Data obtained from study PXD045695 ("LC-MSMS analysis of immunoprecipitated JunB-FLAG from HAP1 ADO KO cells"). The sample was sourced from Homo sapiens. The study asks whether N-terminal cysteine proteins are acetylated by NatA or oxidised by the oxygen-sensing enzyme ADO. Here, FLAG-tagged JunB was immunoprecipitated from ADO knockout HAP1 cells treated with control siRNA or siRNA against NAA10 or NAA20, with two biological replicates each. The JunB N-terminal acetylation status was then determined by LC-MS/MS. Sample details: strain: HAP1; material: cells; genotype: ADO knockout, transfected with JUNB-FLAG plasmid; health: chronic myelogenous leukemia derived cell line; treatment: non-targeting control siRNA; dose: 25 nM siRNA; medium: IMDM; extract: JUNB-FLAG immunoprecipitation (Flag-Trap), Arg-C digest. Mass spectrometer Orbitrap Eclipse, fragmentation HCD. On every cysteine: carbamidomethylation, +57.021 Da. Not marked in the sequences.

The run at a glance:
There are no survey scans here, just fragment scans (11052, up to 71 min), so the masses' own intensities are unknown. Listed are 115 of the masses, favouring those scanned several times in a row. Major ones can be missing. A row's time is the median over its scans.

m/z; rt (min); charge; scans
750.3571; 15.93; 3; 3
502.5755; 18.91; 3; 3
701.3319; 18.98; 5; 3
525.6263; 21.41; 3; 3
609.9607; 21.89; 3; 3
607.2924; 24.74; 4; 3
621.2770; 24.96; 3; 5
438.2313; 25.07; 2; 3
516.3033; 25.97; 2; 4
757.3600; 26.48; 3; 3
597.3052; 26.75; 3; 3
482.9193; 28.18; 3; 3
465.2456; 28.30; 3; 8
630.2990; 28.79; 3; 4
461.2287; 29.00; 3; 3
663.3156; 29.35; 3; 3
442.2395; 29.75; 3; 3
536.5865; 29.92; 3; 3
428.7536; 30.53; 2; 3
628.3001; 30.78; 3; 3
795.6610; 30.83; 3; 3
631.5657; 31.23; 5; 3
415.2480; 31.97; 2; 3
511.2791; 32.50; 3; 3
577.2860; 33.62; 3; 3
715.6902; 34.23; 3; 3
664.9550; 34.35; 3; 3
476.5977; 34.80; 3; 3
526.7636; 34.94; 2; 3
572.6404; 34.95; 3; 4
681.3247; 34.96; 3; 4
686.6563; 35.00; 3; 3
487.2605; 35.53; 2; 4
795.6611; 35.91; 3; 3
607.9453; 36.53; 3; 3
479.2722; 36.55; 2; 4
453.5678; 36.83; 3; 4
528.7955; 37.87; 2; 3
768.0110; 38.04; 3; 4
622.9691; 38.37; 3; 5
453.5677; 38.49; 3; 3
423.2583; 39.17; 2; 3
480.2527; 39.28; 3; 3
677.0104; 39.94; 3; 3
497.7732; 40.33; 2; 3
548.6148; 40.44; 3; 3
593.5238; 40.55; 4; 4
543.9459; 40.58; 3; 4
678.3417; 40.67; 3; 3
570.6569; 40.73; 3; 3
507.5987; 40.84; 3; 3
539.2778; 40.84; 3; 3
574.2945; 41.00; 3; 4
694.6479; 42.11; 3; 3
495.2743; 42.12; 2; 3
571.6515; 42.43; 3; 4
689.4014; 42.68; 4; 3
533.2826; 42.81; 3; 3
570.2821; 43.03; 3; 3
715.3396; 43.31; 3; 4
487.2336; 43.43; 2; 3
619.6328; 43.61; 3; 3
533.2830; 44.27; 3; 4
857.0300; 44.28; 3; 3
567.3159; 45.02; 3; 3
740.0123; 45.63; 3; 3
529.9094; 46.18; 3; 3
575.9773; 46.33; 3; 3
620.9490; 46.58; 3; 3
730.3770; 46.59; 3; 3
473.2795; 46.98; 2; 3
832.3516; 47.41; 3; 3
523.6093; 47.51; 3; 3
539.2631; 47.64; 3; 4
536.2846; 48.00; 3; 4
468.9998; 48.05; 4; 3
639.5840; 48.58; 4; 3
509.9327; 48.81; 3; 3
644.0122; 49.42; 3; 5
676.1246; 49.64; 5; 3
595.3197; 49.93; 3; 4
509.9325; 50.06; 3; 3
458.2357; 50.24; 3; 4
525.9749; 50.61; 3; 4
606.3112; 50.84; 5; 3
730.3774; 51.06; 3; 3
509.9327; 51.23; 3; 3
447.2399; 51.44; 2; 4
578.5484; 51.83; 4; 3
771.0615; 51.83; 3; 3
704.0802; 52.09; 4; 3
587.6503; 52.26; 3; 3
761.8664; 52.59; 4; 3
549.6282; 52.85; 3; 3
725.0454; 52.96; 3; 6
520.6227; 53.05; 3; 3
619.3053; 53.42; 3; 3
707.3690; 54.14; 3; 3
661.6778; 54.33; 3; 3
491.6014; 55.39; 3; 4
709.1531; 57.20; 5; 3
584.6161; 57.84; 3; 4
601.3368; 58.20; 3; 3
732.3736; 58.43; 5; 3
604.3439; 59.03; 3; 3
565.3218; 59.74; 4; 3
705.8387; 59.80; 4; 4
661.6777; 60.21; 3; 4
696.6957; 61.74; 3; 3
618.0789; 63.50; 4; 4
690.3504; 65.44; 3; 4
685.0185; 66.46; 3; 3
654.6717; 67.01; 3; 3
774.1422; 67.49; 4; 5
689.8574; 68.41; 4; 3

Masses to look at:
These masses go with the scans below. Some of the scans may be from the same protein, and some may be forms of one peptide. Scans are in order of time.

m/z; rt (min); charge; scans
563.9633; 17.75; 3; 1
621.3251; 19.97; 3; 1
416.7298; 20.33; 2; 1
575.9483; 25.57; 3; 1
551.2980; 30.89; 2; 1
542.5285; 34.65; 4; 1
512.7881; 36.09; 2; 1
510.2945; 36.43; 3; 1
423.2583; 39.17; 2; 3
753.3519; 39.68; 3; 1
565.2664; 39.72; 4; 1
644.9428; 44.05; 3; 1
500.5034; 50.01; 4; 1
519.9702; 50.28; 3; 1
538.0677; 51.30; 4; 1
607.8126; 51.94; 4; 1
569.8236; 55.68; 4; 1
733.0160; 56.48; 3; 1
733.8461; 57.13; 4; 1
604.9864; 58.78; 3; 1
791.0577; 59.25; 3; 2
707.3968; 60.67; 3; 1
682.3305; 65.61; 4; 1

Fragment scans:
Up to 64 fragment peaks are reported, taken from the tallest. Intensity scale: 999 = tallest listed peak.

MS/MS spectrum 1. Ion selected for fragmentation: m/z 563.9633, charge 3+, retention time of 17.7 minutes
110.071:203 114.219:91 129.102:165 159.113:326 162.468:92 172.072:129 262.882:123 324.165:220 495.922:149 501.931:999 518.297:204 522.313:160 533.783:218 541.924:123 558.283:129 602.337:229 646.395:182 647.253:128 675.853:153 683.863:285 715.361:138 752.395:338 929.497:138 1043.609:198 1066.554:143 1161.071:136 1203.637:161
Peptide call: SVHYCPATKKTIER (probable)
Protein: DNA replication licensing factor MCM3 (MCM3, P25205)
Peak identities: 110.071 = imm H, 159.113 = a2, 324.165 = b3, 501.931 = y12^3+, 518.297 = y4, 522.313 = y9^2+, 558.283 = p-NH3^3+, 602.337 = y10^2+, 646.395 = y5, 647.253 = b5, 683.863 = y11^2+, 752.395 = y12^2+, 1043.609 = y9, 1203.637 = y10

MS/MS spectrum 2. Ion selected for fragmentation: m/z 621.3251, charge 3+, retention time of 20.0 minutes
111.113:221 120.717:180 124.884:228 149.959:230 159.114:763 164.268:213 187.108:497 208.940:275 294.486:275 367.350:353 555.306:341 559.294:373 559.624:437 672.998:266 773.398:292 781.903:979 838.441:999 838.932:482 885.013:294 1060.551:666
Peptide call: SVLGTDTKPGSKAGSSVDR (uncertain)
Protein: Lysine-specific demethylase 3B (KDM3B, Q7LBC6), if the peptide is right
Peak identities: 159.114 = a2, 187.108 = b2, 559.294 = y17^3+, 559.624 = y17^3+ isotope, 781.903 = y16^2+, 838.441 = y17^2+, 1060.551 = y11

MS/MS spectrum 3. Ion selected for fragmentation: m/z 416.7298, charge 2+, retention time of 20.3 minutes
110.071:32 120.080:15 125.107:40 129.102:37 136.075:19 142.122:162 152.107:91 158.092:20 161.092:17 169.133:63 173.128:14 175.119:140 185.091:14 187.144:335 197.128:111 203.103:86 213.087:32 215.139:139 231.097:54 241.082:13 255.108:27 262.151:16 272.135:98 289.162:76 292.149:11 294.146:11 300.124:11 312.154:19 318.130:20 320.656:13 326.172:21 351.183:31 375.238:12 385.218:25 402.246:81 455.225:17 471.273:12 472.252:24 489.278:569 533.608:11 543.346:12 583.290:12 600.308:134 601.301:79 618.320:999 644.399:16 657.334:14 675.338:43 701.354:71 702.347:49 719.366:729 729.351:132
Peptide call: LTESINR (secure)
Protein: DNA replication licensing factor MCM3 (MCM3, P25205)
Peak identities: 158.092 = y1-NH3, 175.119 = y1, 187.144 = a2, 197.128 = b2-H2O, 203.103 = internal TE-CO, 213.087 = internal TE-H2O, 215.139 = b2, 231.097 = internal TE, 272.135 = y2-NH3, 289.162 = y2, 318.130 = internal TES, 326.172 = b3-H2O, 351.183 = y6-H2O^2+, 385.218 = y3-NH3, 402.246 = y3, 472.252 = y4-NH3, 489.278 = y4, 600.308 = y5-H2O, 618.320 = y5, 701.354 = y6-H2O, 702.347 = y6-NH3, 719.366 = y6

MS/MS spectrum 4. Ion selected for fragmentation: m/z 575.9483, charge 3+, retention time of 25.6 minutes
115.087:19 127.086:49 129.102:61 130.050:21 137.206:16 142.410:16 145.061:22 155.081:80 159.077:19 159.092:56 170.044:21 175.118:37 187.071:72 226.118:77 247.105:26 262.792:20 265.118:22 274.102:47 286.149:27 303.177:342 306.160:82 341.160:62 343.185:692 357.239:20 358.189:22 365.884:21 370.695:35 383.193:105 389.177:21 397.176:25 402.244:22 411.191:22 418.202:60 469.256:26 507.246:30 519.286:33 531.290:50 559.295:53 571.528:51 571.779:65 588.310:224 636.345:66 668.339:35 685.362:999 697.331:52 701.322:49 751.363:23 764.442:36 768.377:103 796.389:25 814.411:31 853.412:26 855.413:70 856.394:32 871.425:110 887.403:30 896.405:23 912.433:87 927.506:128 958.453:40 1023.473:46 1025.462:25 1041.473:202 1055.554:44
Peptide call: GPWKGGNASGEPGLDQR (secure)
Protein: Lysine-specific demethylase 3B (KDM3B, Q7LBC6)
Peak identities: 127.086 = a2, 145.061 = internal SG, 155.081 = b2, 159.077 = internal AS, 159.092 = imm W, 175.118 = y1, 187.071 = internal GE, 274.102 = internal SGE, 286.149 = y2-NH3, 303.177 = y2, 341.160 = b3, 343.185 = y6^2+, 383.193 = internal PGLD, 418.202 = y3, 469.256 = b4, 531.290 = y4, 588.310 = y5, 668.339 = y6-NH3, 685.362 = y6, 768.377 = b8, 796.389 = y7-H2O, 814.411 = y7, 853.412 = y8-H2O, 855.413 = b9, 871.425 = y8, 912.433 = b10, 958.453 = y9, 1041.473 = b11

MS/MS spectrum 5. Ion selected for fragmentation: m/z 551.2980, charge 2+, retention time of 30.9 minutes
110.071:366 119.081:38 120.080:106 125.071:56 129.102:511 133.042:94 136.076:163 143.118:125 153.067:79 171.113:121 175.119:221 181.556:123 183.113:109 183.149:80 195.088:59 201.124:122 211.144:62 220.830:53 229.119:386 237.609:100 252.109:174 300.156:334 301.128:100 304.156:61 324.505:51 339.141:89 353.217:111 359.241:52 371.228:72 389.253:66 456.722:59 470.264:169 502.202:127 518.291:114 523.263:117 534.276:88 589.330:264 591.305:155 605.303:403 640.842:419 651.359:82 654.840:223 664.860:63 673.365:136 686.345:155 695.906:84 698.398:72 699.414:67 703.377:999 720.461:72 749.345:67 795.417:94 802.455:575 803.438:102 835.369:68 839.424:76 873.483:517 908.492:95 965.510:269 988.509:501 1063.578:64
Peptide call: IDAVNAETIR (secure)
Protein: Mitochondrial-processing peptidase subunit beta (PMPCB, O75439)
Peak identities: 143.118 = internal AV-CO, 171.113 = internal AV, 175.119 = y1, 201.124 = a2, 229.119 = b2, 300.156 = b3, 389.253 = y3, 518.291 = y4, 589.330 = y5, 686.345 = y6-NH3, 703.377 = y6, 802.455 = y7, 873.483 = y8, 988.509 = y9

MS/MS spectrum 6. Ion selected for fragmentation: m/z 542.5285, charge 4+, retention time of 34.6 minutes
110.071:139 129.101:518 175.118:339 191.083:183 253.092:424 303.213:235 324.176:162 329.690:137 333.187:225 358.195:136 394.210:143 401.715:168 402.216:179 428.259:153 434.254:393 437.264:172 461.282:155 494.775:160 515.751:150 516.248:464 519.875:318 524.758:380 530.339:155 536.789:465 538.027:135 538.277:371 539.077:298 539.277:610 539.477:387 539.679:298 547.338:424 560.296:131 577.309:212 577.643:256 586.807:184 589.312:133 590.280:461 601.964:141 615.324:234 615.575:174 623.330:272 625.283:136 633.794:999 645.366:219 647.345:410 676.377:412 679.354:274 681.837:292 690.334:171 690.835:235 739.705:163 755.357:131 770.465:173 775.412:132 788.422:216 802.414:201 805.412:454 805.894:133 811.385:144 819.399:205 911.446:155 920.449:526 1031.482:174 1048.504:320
Peptide call: MGKKLTELSMQDEELMKR (secure)
Protein: Mitochondrial import inner membrane translocase subunit Tim10 (TIMM10, P62072)
Peak identities: 175.118 = y1, 303.213 = y2, 329.690 = y5-H2O^2+, 394.210 = y6-H2O^2+, 434.254 = y3, 494.775 = b9^2+, 515.751 = y8-H2O^2+, 516.248 = y8-NH3^2+, 524.758 = y8^2+, 538.027 = p-H2O^4+, 538.277 = p-NH3^4+, 547.338 = y4, 560.296 = b10^2+, 590.280 = y9^2+, 615.324 = b11-H2O^2+, 625.283 = y10-NH3^2+, 633.794 = y10^2+, 676.377 = y5, 679.354 = y17^3+, 681.837 = b12^2+, 690.334 = y11^2+, 690.835 = y11^2+ isotope, 788.422 = b7, 805.412 = y6, 920.449 = y7, 1031.482 = y8-NH3, 1048.504 = y8

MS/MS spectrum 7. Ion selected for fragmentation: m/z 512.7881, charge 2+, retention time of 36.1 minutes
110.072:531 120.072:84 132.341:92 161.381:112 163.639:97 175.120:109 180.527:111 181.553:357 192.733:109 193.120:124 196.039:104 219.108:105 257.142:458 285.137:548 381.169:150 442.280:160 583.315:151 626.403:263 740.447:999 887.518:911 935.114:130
Peptide call: HFNLAPLGR (secure)
Protein: TERF1-interacting nuclear factor 2 (TINF2, Q9BSI4)
Peak identities: 110.072 = imm H, 175.120 = y1, 257.142 = a2, 285.137 = b2, 381.169 = b3-H2O, 442.280 = y4, 626.403 = y6, 740.447 = y7, 887.518 = y8

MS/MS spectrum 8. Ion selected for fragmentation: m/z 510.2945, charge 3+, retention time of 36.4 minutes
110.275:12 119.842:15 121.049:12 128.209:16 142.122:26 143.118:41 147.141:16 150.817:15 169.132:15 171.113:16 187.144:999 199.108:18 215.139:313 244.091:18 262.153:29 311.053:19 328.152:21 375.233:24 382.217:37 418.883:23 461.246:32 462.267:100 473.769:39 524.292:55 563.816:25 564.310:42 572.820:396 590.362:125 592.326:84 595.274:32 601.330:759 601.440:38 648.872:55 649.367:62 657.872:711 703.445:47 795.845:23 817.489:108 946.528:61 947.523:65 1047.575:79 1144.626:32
Peptide call: TILGPTENIKSISR (secure)
Protein: Mitochondrial-processing peptidase subunit beta (PMPCB, O75439)
Peak identities: 143.118 = internal LG-CO, 171.113 = internal LG, 187.144 = a2, 199.108 = internal PT, 215.139 = b2, 244.091 = internal EN, 262.153 = y2, 328.152 = internal PTE, 375.233 = y3, 462.267 = y4, 473.769 = y8^2+, 524.292 = y9^2+, 563.816 = y10-H2O^2+, 564.310 = y10-NH3^2+, 572.820 = y10^2+, 590.362 = y5, 592.326 = y11-H2O^2+, 601.330 = y11^2+, 648.872 = y12-H2O^2+, 657.872 = y12^2+, 703.445 = y6, 817.489 = y7, 946.528 = y8, 947.523 = y8 isotope, 1047.575 = y9, 1144.626 = y10

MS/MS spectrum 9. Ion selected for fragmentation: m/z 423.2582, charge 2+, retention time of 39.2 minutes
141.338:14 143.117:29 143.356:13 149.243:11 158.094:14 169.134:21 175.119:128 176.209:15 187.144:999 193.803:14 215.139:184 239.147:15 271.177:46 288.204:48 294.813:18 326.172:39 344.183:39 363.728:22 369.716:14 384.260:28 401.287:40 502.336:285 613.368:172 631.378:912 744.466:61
Peptide call: TLETLIR (favoured); or TLETLLR (outside chance)
I/L variants: identical fragment masses.
Protein: DNA replication licensing factor MCM3 (MCM3, P25205) (or a close relative)
Peak identities under the best match: 158.094 = y1-NH3, 175.119 = y1, 187.144 = a2, 215.139 = b2, 271.177 = y2-NH3, 288.204 = y2, 326.172 = b3-H2O, 344.183 = b3, 363.728 = y6-H2O^2+, 384.260 = y3-NH3, 401.287 = y3, 502.336 = y4, 613.368 = y5-H2O, 631.378 = y5, 744.466 = y6

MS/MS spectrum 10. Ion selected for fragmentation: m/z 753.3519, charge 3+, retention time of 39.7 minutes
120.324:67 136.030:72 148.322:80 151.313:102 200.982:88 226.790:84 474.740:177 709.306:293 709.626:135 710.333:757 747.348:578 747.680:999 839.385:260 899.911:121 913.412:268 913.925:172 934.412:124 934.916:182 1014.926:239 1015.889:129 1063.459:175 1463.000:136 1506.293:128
Peptide call: EFRPFRDEENVGAMNQYR (uncertain)
Protein: Serine/threonine-protein kinase RIO2 (RIOK2, Q9BVS4), if the peptide is right
Peak identities: 474.740 = b7^2+, 710.333 = b11^2+, 747.348 = p-H2O^3+, 747.680 = p-NH3^3+, 839.385 = y7, 913.412 = y15^2+

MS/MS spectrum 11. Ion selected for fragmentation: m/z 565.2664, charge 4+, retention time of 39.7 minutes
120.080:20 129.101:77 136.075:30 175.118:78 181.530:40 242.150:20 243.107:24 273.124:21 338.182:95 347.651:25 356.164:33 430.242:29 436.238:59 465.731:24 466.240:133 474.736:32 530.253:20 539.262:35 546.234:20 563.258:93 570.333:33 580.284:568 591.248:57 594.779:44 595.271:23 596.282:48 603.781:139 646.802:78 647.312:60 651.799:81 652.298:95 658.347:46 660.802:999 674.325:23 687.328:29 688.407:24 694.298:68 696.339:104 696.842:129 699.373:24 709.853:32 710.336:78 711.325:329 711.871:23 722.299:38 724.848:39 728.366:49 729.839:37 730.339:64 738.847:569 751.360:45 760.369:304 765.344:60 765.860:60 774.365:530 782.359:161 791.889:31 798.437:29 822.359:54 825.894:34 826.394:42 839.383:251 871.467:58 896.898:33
Peptide call: EFRPFRDEENVGAMNQYR (secure)
Protein: Serine/threonine-protein kinase RIO2 (RIOK2, Q9BVS4)
Peak identities: 120.080 = imm F, 136.075 = imm Y, 175.118 = y1, 243.107 = internal NQ, 338.182 = y2, 347.651 = y5-NH3^2+, 356.164 = y5^2+, 465.731 = b7-H2O^2+, 466.240 = y3, 474.736 = b7^2+, 530.253 = b8-H2O^2+, 539.262 = b8^2+, 563.258 = y4-NH3, 580.284 = y4, 594.779 = b9-H2O^2+, 595.271 = b9-NH3^2+, 603.781 = b9^2+, 651.799 = b10-H2O^2+, 652.298 = b10-H2O^2+ isotope, 660.802 = b10^2+, 694.298 = y5-NH3, 710.336 = b11^2+, 711.325 = y5, 729.839 = b12-H2O^2+, 730.339 = b12-NH3^2+, 738.847 = b12^2+, 765.860 = b13-NH3^2+, 774.365 = b13^2+, 782.359 = y6, 822.359 = y7-NH3, 839.383 = y7, 896.898 = b15^2+

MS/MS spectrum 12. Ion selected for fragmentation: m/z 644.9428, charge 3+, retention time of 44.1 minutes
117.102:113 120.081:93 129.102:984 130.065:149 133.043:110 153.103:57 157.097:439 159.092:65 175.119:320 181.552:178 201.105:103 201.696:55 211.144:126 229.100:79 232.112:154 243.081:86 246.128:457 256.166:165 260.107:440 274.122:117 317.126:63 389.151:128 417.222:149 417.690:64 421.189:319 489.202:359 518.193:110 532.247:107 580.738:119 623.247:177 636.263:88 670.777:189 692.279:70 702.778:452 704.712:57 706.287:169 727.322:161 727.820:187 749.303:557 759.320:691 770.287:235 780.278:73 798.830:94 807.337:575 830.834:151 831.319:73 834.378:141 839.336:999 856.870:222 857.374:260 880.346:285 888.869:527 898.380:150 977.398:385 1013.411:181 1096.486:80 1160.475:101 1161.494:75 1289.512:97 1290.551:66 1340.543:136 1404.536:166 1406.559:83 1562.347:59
Peptide call: GVVCIDEFDKM[+15.9949]SDMDR (secure)
Protein: DNA replication licensing factor MCM3 (MCM3, P25205)
Peak identities: 120.081 = imm F, 129.102 = a2, 133.043 = imm C(cam), 157.097 = b2, 175.119 = y1, 232.112 = internal VC-CO, 246.128 = internal CI-CO, 256.166 = b3, 260.107 = internal VC, 274.122 = internal CI, 389.151 = internal CID, 421.189 = y3, 518.193 = internal CIDE, 580.738 = y9^2+, 623.247 = y5, 636.263 = y10-H2O^2+, 670.777 = y11-CH4SO^2+, 702.778 = y11^2+, 706.287 = y6-CH4SO, 727.322 = y12-CH4SO^2+, 727.820 = y12-CH4SO^2+ isotope, 759.320 = y12^2+, 770.287 = y6, 807.337 = y13-CH4SO^2+, 834.378 = y7-CH4SO, 839.336 = y13^2+, 856.870 = y14-CH4SO^2+, 857.374 = y14-CH4SO^2+ isotope, 880.346 = y14-NH3^2+, 888.869 = y14^2+, 898.380 = y7, 1013.411 = y8, 1160.475 = y9, 1289.512 = y10, 1340.543 = y11-CH4SO, 1404.536 = y11

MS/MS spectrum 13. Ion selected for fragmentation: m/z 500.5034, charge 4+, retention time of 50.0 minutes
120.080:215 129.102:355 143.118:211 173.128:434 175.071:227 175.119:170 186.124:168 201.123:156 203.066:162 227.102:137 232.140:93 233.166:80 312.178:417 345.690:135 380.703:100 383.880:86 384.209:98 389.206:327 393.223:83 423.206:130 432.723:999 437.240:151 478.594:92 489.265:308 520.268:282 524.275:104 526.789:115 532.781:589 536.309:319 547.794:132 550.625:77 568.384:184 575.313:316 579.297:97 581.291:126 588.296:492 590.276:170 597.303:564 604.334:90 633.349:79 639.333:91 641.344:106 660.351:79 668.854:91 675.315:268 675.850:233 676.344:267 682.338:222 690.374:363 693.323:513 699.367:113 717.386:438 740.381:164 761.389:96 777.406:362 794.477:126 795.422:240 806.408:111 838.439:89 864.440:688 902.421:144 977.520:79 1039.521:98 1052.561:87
Peptide call: DSFKQSLESLSSGLCKGR (secure)
Protein: Lysine-specific demethylase 3B (KDM3B, Q7LBC6)
Peak identities: 120.080 = imm F, 173.128 = internal SL-CO, 175.071 = a2, 175.119 = y1, 186.124 = internal KG, 201.123 = internal SL, 203.066 = b2, 232.140 = y2, 345.690 = y6^2+, 389.206 = y7^2+, 432.723 = y8^2+, 489.265 = y9^2+, 520.268 = y4, 532.781 = y10^2+, 550.625 = y15^3+, 588.296 = y11-H2O^2+, 597.303 = y11^2+, 633.349 = y5, 675.315 = b6-H2O, 690.374 = y6, 693.323 = b6, 761.389 = y14^2+, 777.406 = y7, 806.408 = b7, 864.440 = y8, 977.520 = y9

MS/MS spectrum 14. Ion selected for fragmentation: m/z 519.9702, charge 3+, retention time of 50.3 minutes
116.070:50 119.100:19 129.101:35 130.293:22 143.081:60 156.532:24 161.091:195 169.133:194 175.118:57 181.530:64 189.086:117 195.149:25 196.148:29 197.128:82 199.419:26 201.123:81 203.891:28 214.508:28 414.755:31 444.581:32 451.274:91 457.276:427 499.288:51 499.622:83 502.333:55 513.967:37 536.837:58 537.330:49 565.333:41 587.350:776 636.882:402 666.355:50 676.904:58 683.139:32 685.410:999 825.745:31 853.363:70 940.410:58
Peptide call: TSPVTARTLETLIR (probable)
Protein: DNA replication licensing factor MCM3 (MCM3, P25205)
Peak identities: 161.091 = a2, 169.133 = internal PV-CO, 175.118 = y1, 189.086 = b2, 197.128 = internal PV, 201.123 = internal VT, 457.276 = y12^3+, 502.333 = y4, 513.967 = p-H2O^3+, 587.350 = y10^2+, 636.882 = y11^2+, 685.410 = y12^2+

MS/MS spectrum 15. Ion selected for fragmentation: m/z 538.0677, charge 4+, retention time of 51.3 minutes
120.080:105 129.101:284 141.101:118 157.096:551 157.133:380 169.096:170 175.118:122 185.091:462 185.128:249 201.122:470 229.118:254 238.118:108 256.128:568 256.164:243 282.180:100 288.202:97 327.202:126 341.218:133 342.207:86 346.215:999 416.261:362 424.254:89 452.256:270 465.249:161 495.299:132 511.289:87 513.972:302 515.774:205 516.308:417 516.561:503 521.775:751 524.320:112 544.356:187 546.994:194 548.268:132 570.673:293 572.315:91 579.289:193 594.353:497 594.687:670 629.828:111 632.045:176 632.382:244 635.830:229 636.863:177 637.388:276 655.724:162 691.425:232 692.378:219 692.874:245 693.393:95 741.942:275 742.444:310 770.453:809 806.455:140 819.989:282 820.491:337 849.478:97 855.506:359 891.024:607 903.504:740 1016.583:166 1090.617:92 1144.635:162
Peptide call: SPAIAAVGPIKQLPDFKQIR (secure)
Protein: Mitochondrial-processing peptidase subunit beta (PMPCB, O75439)
Peak identities: 120.080 = imm F, 141.101 = internal PA-CO, 157.096 = a2, 157.133 = internal AI-CO, 169.096 = internal PA, 175.118 = y1, 185.091 = b2, 185.128 = internal AI, 238.118 = b3-H2O, 256.128 = b3, 256.164 = internal AIA, 282.180 = internal PAI, 288.202 = y2, 327.202 = internal AIAA, 346.215 = y5^2+, 416.261 = y3, 424.254 = internal PAIAA, 452.256 = y7^2+, 511.289 = b6, 513.972 = y13^3+, 516.308 = y19^4+, 516.561 = y19^4+ isotope, 544.356 = y4, 546.994 = y14^3+, 570.673 = y15^3+, 594.353 = y16^3+, 594.687 = y16^3+ isotope, 632.045 = y17^3+, 632.382 = y17^3+ isotope, 655.724 = y18^3+, 691.425 = y5, 741.942 = y12^2+, 742.444 = y12^2+ isotope, 770.453 = y13^2+, 806.455 = y6, 819.989 = y14^2+, 820.491 = y14^2+ isotope, 855.506 = y15^2+, 891.024 = y16^2+, 903.504 = y7, 1016.583 = y8, 1144.635 = y9

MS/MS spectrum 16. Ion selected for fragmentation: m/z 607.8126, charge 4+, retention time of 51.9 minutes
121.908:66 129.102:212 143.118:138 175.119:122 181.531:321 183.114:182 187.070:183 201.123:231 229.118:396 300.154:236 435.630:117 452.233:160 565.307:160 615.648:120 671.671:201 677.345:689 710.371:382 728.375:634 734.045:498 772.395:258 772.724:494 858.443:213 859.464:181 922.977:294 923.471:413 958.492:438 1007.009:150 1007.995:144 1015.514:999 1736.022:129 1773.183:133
Compared with scan 5, this peptide measures about 1326.64 Da heavier. The peaks in common include that scan's b2, b3 and y1.
Peptide call: IDAVNAETIREVCTKYIYNR (secure)
Protein: Mitochondrial-processing peptidase subunit beta (PMPCB, O75439)
Peak identities: 175.119 = y1, 187.070 = internal DA, 201.123 = a2, 229.118 = b2, 300.154 = b3, 452.233 = y3, 565.307 = y4, 615.648 = y14^3+, 677.345 = y16^3+, 710.371 = y17^3+, 728.375 = y5, 734.045 = y18^3+, 772.395 = y19^3+, 772.724 = y19^3+ isotope, 858.443 = y13^2+, 922.977 = y14^2+, 923.471 = b16-H2O^2+, 958.492 = y15^2+, 1007.009 = y16-NH3^2+, 1015.514 = y16^2+

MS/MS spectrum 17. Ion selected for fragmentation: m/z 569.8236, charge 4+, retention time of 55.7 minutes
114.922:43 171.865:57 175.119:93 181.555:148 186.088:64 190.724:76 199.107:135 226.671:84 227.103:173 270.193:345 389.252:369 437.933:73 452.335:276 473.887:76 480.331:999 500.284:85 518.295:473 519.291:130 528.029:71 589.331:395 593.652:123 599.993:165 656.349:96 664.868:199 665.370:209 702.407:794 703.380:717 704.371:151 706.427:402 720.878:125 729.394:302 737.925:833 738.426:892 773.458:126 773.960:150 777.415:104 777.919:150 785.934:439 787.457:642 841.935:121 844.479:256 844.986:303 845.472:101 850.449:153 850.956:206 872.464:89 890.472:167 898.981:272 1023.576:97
Relative to scan 5, the neutral mass is about 1174.68 Da heavier. The peaks in common include that scan's y1, y3, y4, y5 and y6.
Peptide call: RIPIPELEARIDAVNAETIR (secure)
Protein: Mitochondrial-processing peptidase subunit beta (PMPCB, O75439)
Peak identities: 175.119 = y1, 186.088 = internal NA, 199.107 = internal PE-CO, 227.103 = internal PE, 270.193 = b2, 389.252 = y3, 452.335 = a4, 480.331 = b4, 500.284 = y4-H2O, 518.295 = y4, 589.331 = y5, 664.868 = y12^2+, 665.370 = y12^2+ isotope, 702.407 = b12^2+, 703.380 = y6, 706.427 = b6, 720.878 = y13-NH3^2+, 729.394 = y13^2+, 737.925 = b13^2+, 738.426 = b13^2+ isotope, 777.415 = y14-NH3^2+, 777.919 = y14-NH3^2+ isotope, 785.934 = y14^2+, 787.457 = b14^2+, 841.935 = y15-NH3^2+, 844.479 = b15^2+, 844.986 = b15^2+ isotope, 850.449 = y15^2+, 850.956 = y15^2+ isotope, 890.472 = y16-NH3^2+, 898.981 = y16^2+

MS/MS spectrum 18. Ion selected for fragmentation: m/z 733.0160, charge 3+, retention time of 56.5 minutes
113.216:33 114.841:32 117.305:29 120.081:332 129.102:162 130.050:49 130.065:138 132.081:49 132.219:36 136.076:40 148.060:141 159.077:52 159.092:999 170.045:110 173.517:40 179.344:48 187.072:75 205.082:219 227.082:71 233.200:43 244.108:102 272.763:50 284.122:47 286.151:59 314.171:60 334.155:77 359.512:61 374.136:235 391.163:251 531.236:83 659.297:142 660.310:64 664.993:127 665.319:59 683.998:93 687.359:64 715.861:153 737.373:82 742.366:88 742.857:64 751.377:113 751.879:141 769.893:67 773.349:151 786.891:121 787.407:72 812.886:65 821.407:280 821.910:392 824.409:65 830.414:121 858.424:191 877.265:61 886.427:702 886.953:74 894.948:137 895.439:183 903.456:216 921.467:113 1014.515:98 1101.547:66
Peptide call: RENMQNIKSSLEAASFWGE (secure)
Protein: Serine/threonine-protein kinase RIO2 (RIOK2, Q9BVS4)
Peak identities: 120.081 = imm F, 130.050 = y1-H2O, 148.060 = y1, 159.077 = internal AS, 159.092 = imm W, 187.072 = y2-H2O, 205.082 = y2, 244.108 = internal WG, 286.151 = b2, 314.171 = internal LEA, 334.155 = internal FW, 391.163 = y3, 531.236 = b4, 659.297 = b5, 715.861 = b12^2+, 742.366 = b13-H2O^2+, 742.857 = b13-NH3^2+, 751.377 = b13^2+, 751.879 = b13^2+ isotope, 773.349 = b6, 786.891 = b14^2+, 821.407 = b15-H2O^2+, 821.910 = b15-NH3^2+, 830.414 = b15^2+, 858.424 = a7, 886.427 = b7, 894.948 = b16-H2O^2+, 895.439 = b16-NH3^2+, 1014.515 = b8, 1101.547 = b9

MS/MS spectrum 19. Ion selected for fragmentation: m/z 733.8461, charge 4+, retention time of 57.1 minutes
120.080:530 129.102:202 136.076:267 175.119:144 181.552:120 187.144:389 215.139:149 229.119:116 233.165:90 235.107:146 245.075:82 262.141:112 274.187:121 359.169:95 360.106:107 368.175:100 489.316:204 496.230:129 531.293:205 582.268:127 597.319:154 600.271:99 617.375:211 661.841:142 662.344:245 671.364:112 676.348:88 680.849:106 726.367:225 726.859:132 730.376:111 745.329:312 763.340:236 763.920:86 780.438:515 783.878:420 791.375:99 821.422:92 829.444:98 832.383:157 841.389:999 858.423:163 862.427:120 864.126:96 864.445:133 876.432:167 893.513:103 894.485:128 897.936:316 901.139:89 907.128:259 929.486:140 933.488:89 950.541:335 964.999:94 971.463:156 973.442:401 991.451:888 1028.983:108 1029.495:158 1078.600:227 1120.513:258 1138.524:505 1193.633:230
Peptide call: EAQRDYLDFLDDEEDQGIYQSKVR (secure)
Protein: DNA replication licensing factor MCM3 (MCM3, P25205)
Peak identities: 120.080 = imm F, 136.076 = imm Y, 175.119 = y1, 229.119 = internal LD, 245.075 = internal DE, 274.187 = y2, 360.106 = internal DDE, 489.316 = y4, 496.230 = b8^2+, 531.293 = y9-NH3^2+, 582.268 = b5-H2O, 597.319 = y10^2+, 600.271 = b5, 617.375 = y5, 661.841 = y11^2+, 726.367 = y12^2+, 745.329 = b6-H2O, 763.340 = b6, 780.438 = y6, 783.878 = y13^2+, 832.383 = y14-H2O^2+, 841.389 = y14^2+, 858.423 = b7-H2O, 876.432 = b7, 893.513 = y7, 897.936 = y15^2+, 950.541 = y8, 971.463 = y16^2+, 973.442 = b8-H2O, 991.451 = b8, 1028.983 = y17^2+, 1078.600 = y9, 1120.513 = b9-H2O, 1138.524 = b9, 1193.633 = y10

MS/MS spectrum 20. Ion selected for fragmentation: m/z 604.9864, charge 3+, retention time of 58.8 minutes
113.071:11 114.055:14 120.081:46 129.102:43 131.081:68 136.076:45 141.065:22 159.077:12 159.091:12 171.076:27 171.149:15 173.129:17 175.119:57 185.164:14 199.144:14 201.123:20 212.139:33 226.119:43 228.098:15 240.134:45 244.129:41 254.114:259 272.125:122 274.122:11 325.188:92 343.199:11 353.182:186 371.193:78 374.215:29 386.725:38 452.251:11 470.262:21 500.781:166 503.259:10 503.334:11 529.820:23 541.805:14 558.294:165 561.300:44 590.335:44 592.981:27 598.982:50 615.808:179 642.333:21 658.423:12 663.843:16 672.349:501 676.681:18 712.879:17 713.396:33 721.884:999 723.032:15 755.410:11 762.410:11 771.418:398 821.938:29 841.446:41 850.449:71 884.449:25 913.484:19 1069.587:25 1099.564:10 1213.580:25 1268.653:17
Peptide call: [+42.0106]-AGTVVLDDVELREAQR (secure)
Protein: DNA replication licensing factor MCM3 (MCM3, P25205)
Peak identities: 114.055 = b1, 131.081 = internal GT-CO, 141.065 = internal GT-H2O, 159.077 = internal GT, 171.076 = b2, 171.149 = internal VV-CO, 173.129 = internal TV-CO, 175.119 = y1, 199.144 = internal VV, 201.123 = internal TV, 244.129 = a3, 254.114 = b3-H2O, 272.125 = b3, 343.199 = a4, 353.182 = b4-H2O, 371.193 = b4, 374.215 = y3, 386.725 = y6^2+, 452.251 = b5-H2O, 470.262 = b5, 500.781 = y8^2+, 503.259 = y4, 558.294 = y9^2+, 598.982 = p-H2O^3+, 615.808 = y10^2+, 642.333 = y5-NH3, 663.843 = y11-NH3^2+, 672.349 = y11^2+, 712.879 = y12-H2O^2+, 721.884 = y12^2+, 755.410 = y6-NH3, 762.410 = y13-H2O^2+, 771.418 = y13^2+, 821.938 = y14^2+, 841.446 = y15-H2O^2+, 850.449 = y15^2+, 1213.580 = y10-NH3

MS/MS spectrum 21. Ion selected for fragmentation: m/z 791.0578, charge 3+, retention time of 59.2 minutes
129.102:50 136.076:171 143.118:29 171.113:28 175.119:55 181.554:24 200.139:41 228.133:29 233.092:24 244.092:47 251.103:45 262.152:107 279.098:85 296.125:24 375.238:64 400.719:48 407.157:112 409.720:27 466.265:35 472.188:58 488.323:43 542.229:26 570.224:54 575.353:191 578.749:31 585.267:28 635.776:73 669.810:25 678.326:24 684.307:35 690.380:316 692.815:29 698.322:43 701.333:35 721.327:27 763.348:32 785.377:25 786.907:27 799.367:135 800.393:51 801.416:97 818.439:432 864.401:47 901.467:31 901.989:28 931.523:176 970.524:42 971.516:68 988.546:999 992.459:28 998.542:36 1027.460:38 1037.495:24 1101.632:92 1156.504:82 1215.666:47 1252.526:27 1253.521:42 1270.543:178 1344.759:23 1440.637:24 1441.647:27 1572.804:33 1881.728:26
Peptide call: YDQYKTPMENIGLQDSLLSR (secure)
Protein: DNA replication licensing factor MCM3 (MCM3, P25205)
Peak identities: 136.076 = imm Y, 143.118 = internal IG-CO, 171.113 = internal IG, 175.119 = y1, 200.139 = internal NI-CO, 228.133 = internal NI, 244.092 = internal DQ, 251.103 = a2, 262.152 = y2, 279.098 = b2, 375.238 = y3, 400.719 = y7-H2O^2+, 407.157 = b3, 409.720 = y7^2+, 466.265 = y8^2+, 472.188 = internal PMEN, 488.323 = y4, 542.229 = a4, 570.224 = b4, 575.353 = y5, 578.749 = b9^2+, 635.776 = b10^2+, 690.380 = y6, 698.322 = b5, 785.377 = p-NH3^3+, 786.907 = y14^2+, 799.367 = b6, 801.416 = y7-NH3, 818.439 = y7, 931.523 = y8, 970.524 = y9-H2O, 971.516 = y9-NH3, 988.546 = y9, 1027.460 = b8, 1101.632 = y10, 1156.504 = b9, 1215.666 = y11, 1252.526 = b10-H2O, 1253.521 = b10-NH3, 1270.543 = b10, 1440.637 = b12, 1441.647 = b12 isotope, 1572.804 = y14

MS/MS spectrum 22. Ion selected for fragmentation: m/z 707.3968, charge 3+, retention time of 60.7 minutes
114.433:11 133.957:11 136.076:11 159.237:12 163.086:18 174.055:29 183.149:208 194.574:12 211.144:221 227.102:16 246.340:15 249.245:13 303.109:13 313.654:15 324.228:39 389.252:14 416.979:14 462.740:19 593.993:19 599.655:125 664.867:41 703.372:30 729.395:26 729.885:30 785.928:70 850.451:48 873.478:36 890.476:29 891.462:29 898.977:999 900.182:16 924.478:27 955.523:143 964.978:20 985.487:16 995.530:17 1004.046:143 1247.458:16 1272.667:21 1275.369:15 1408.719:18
Against scan 17, this peptide measures about 156.10 Da lighter. Shared peaks include that scan's y3, y6, y12^2+, y13^2+, y14^2+, y15^2+ and y16^2+. Shifted by that mass: that scan's b4 to 324.228 (b3 here).
Peptide call: IPIPELEARIDAVNAETIR (secure)
Protein: Mitochondrial-processing peptidase subunit beta (PMPCB, O75439)
Peak identities: 183.149 = a2, 211.144 = b2, 227.102 = internal PE, 324.228 = b3, 389.252 = y3, 599.655 = y16^3+, 664.867 = y12^2+, 703.372 = y6, 729.395 = y13^2+, 785.928 = y14^2+, 850.451 = y15^2+, 873.478 = y8, 898.977 = y16^2+, 955.523 = y17^2+, 995.530 = y18-NH3^2+, 1004.046 = y18^2+

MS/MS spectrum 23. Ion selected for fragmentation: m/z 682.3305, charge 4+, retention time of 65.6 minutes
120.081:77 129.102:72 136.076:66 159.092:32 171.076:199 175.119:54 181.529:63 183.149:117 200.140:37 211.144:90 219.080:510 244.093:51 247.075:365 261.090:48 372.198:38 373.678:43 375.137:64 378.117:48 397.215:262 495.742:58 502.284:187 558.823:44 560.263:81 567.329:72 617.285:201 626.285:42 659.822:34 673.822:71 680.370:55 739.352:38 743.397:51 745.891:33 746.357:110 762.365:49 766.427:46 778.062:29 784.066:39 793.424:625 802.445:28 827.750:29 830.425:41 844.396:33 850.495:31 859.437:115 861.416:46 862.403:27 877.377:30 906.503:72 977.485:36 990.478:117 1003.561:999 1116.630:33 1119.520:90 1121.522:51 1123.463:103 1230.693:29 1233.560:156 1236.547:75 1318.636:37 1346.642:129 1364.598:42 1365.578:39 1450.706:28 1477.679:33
Peptide call: DMMPTRFEDLMENLPLPEYTKR (secure)
Protein: Lysine-specific demethylase 3B (KDM3B, Q7LBC6)
Peak identities: 120.081 = imm F, 136.076 = imm Y, 175.119 = y1, 183.149 = internal LP-CO, 211.144 = internal LP, 219.080 = a2, 244.093 = internal EN, 247.075 = b2, 261.090 = internal ME, 375.137 = internal MEN, 378.117 = b3, 397.215 = y6^2+, 502.284 = y8^2+, 558.823 = y9^2+, 567.329 = y4, 680.370 = y11^2+, 745.891 = y12^2+, 793.424 = y6, 802.445 = y13^2+, 906.503 = y7, 1003.561 = y8, 1116.630 = y9, 1123.463 = b9, 1230.693 = y10, 1236.547 = b10

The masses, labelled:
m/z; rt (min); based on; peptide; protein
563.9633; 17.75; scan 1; SVHYCPATKKTIER; MCM3
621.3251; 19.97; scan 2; SVLGTDTKPGSKAGSSVDR (uncertain); KDM3B, if the peptide is right
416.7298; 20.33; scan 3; LTESINR; MCM3
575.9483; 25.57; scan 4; GPWKGGNASGEPGLDQR; KDM3B
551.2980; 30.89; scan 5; IDAVNAETIR; PMPCB
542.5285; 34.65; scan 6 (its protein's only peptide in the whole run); MGKKLTELSMQDEELMKR; TIMM10 (rests on one peptide)
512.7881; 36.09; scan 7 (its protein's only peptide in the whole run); HFNLAPLGR; TINF2 (rests on one peptide)
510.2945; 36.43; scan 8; TILGPTENIKSISR; PMPCB
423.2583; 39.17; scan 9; TLETLIR (I or L uncertain); MCM3 (or a close relative)
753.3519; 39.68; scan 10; EFRPFRDEENVGAMNQYR (uncertain); RIOK2, if the peptide is right
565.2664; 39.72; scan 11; EFRPFRDEENVGAMNQYR; RIOK2
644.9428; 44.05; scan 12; GVVCIDEFDKM[+15.9949]SDMDR; MCM3
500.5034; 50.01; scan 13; DSFKQSLESLSSGLCKGR; KDM3B
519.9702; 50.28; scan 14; TSPVTARTLETLIR; MCM3
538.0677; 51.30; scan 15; SPAIAAVGPIKQLPDFKQIR; PMPCB
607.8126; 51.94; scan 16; IDAVNAETIREVCTKYIYNR; PMPCB
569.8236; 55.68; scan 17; RIPIPELEARIDAVNAETIR; PMPCB
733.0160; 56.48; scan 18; RENMQNIKSSLEAASFWGE; RIOK2
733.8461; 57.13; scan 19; EAQRDYLDFLDDEEDQGIYQSKVR; MCM3
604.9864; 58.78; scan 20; [+42.0106]-AGTVVLDDVELREAQR; MCM3
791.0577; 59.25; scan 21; YDQYKTPMENIGLQDSLLSR; MCM3
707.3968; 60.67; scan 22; IPIPELEARIDAVNAETIR; PMPCB
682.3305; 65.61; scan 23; DMMPTRFEDLMENLPLPEYTKR; KDM3B

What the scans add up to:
- Scans 1, 3, 9, 12, 14, 19, 20 and 21: 8 peptides of DNA replication licensing factor MCM3 (MCM3, P25205). These scans cover residues 2-37, 144-157, 404-419, 459-478, 610-623 and 768-774 of its 808 residues. 1 of the peptides could also come from a close relative.
- Scans 4, 13 and 23: 3 peptides of Lysine-specific demethylase 3B (KDM3B, Q7LBC6). These scans cover residues 322-338, 555-572 and 1496-1517 of its 1761 residues. Scan 2 may belong here too.
- Scans 5, 8, 15, 16, 17 and 22: 6 peptides of Mitochondrial-processing peptidase subunit beta (PMPCB, O75439). These scans cover residues 210-223 and 432-481 of its 489 residues.
- Scans 11 and 18: 2 peptides of Serine/threonine-protein kinase RIO2 (RIOK2, Q9BVS4). These scans cover residues 461-478 and 534-552 of its 552 residues. Scan 10 may belong here too.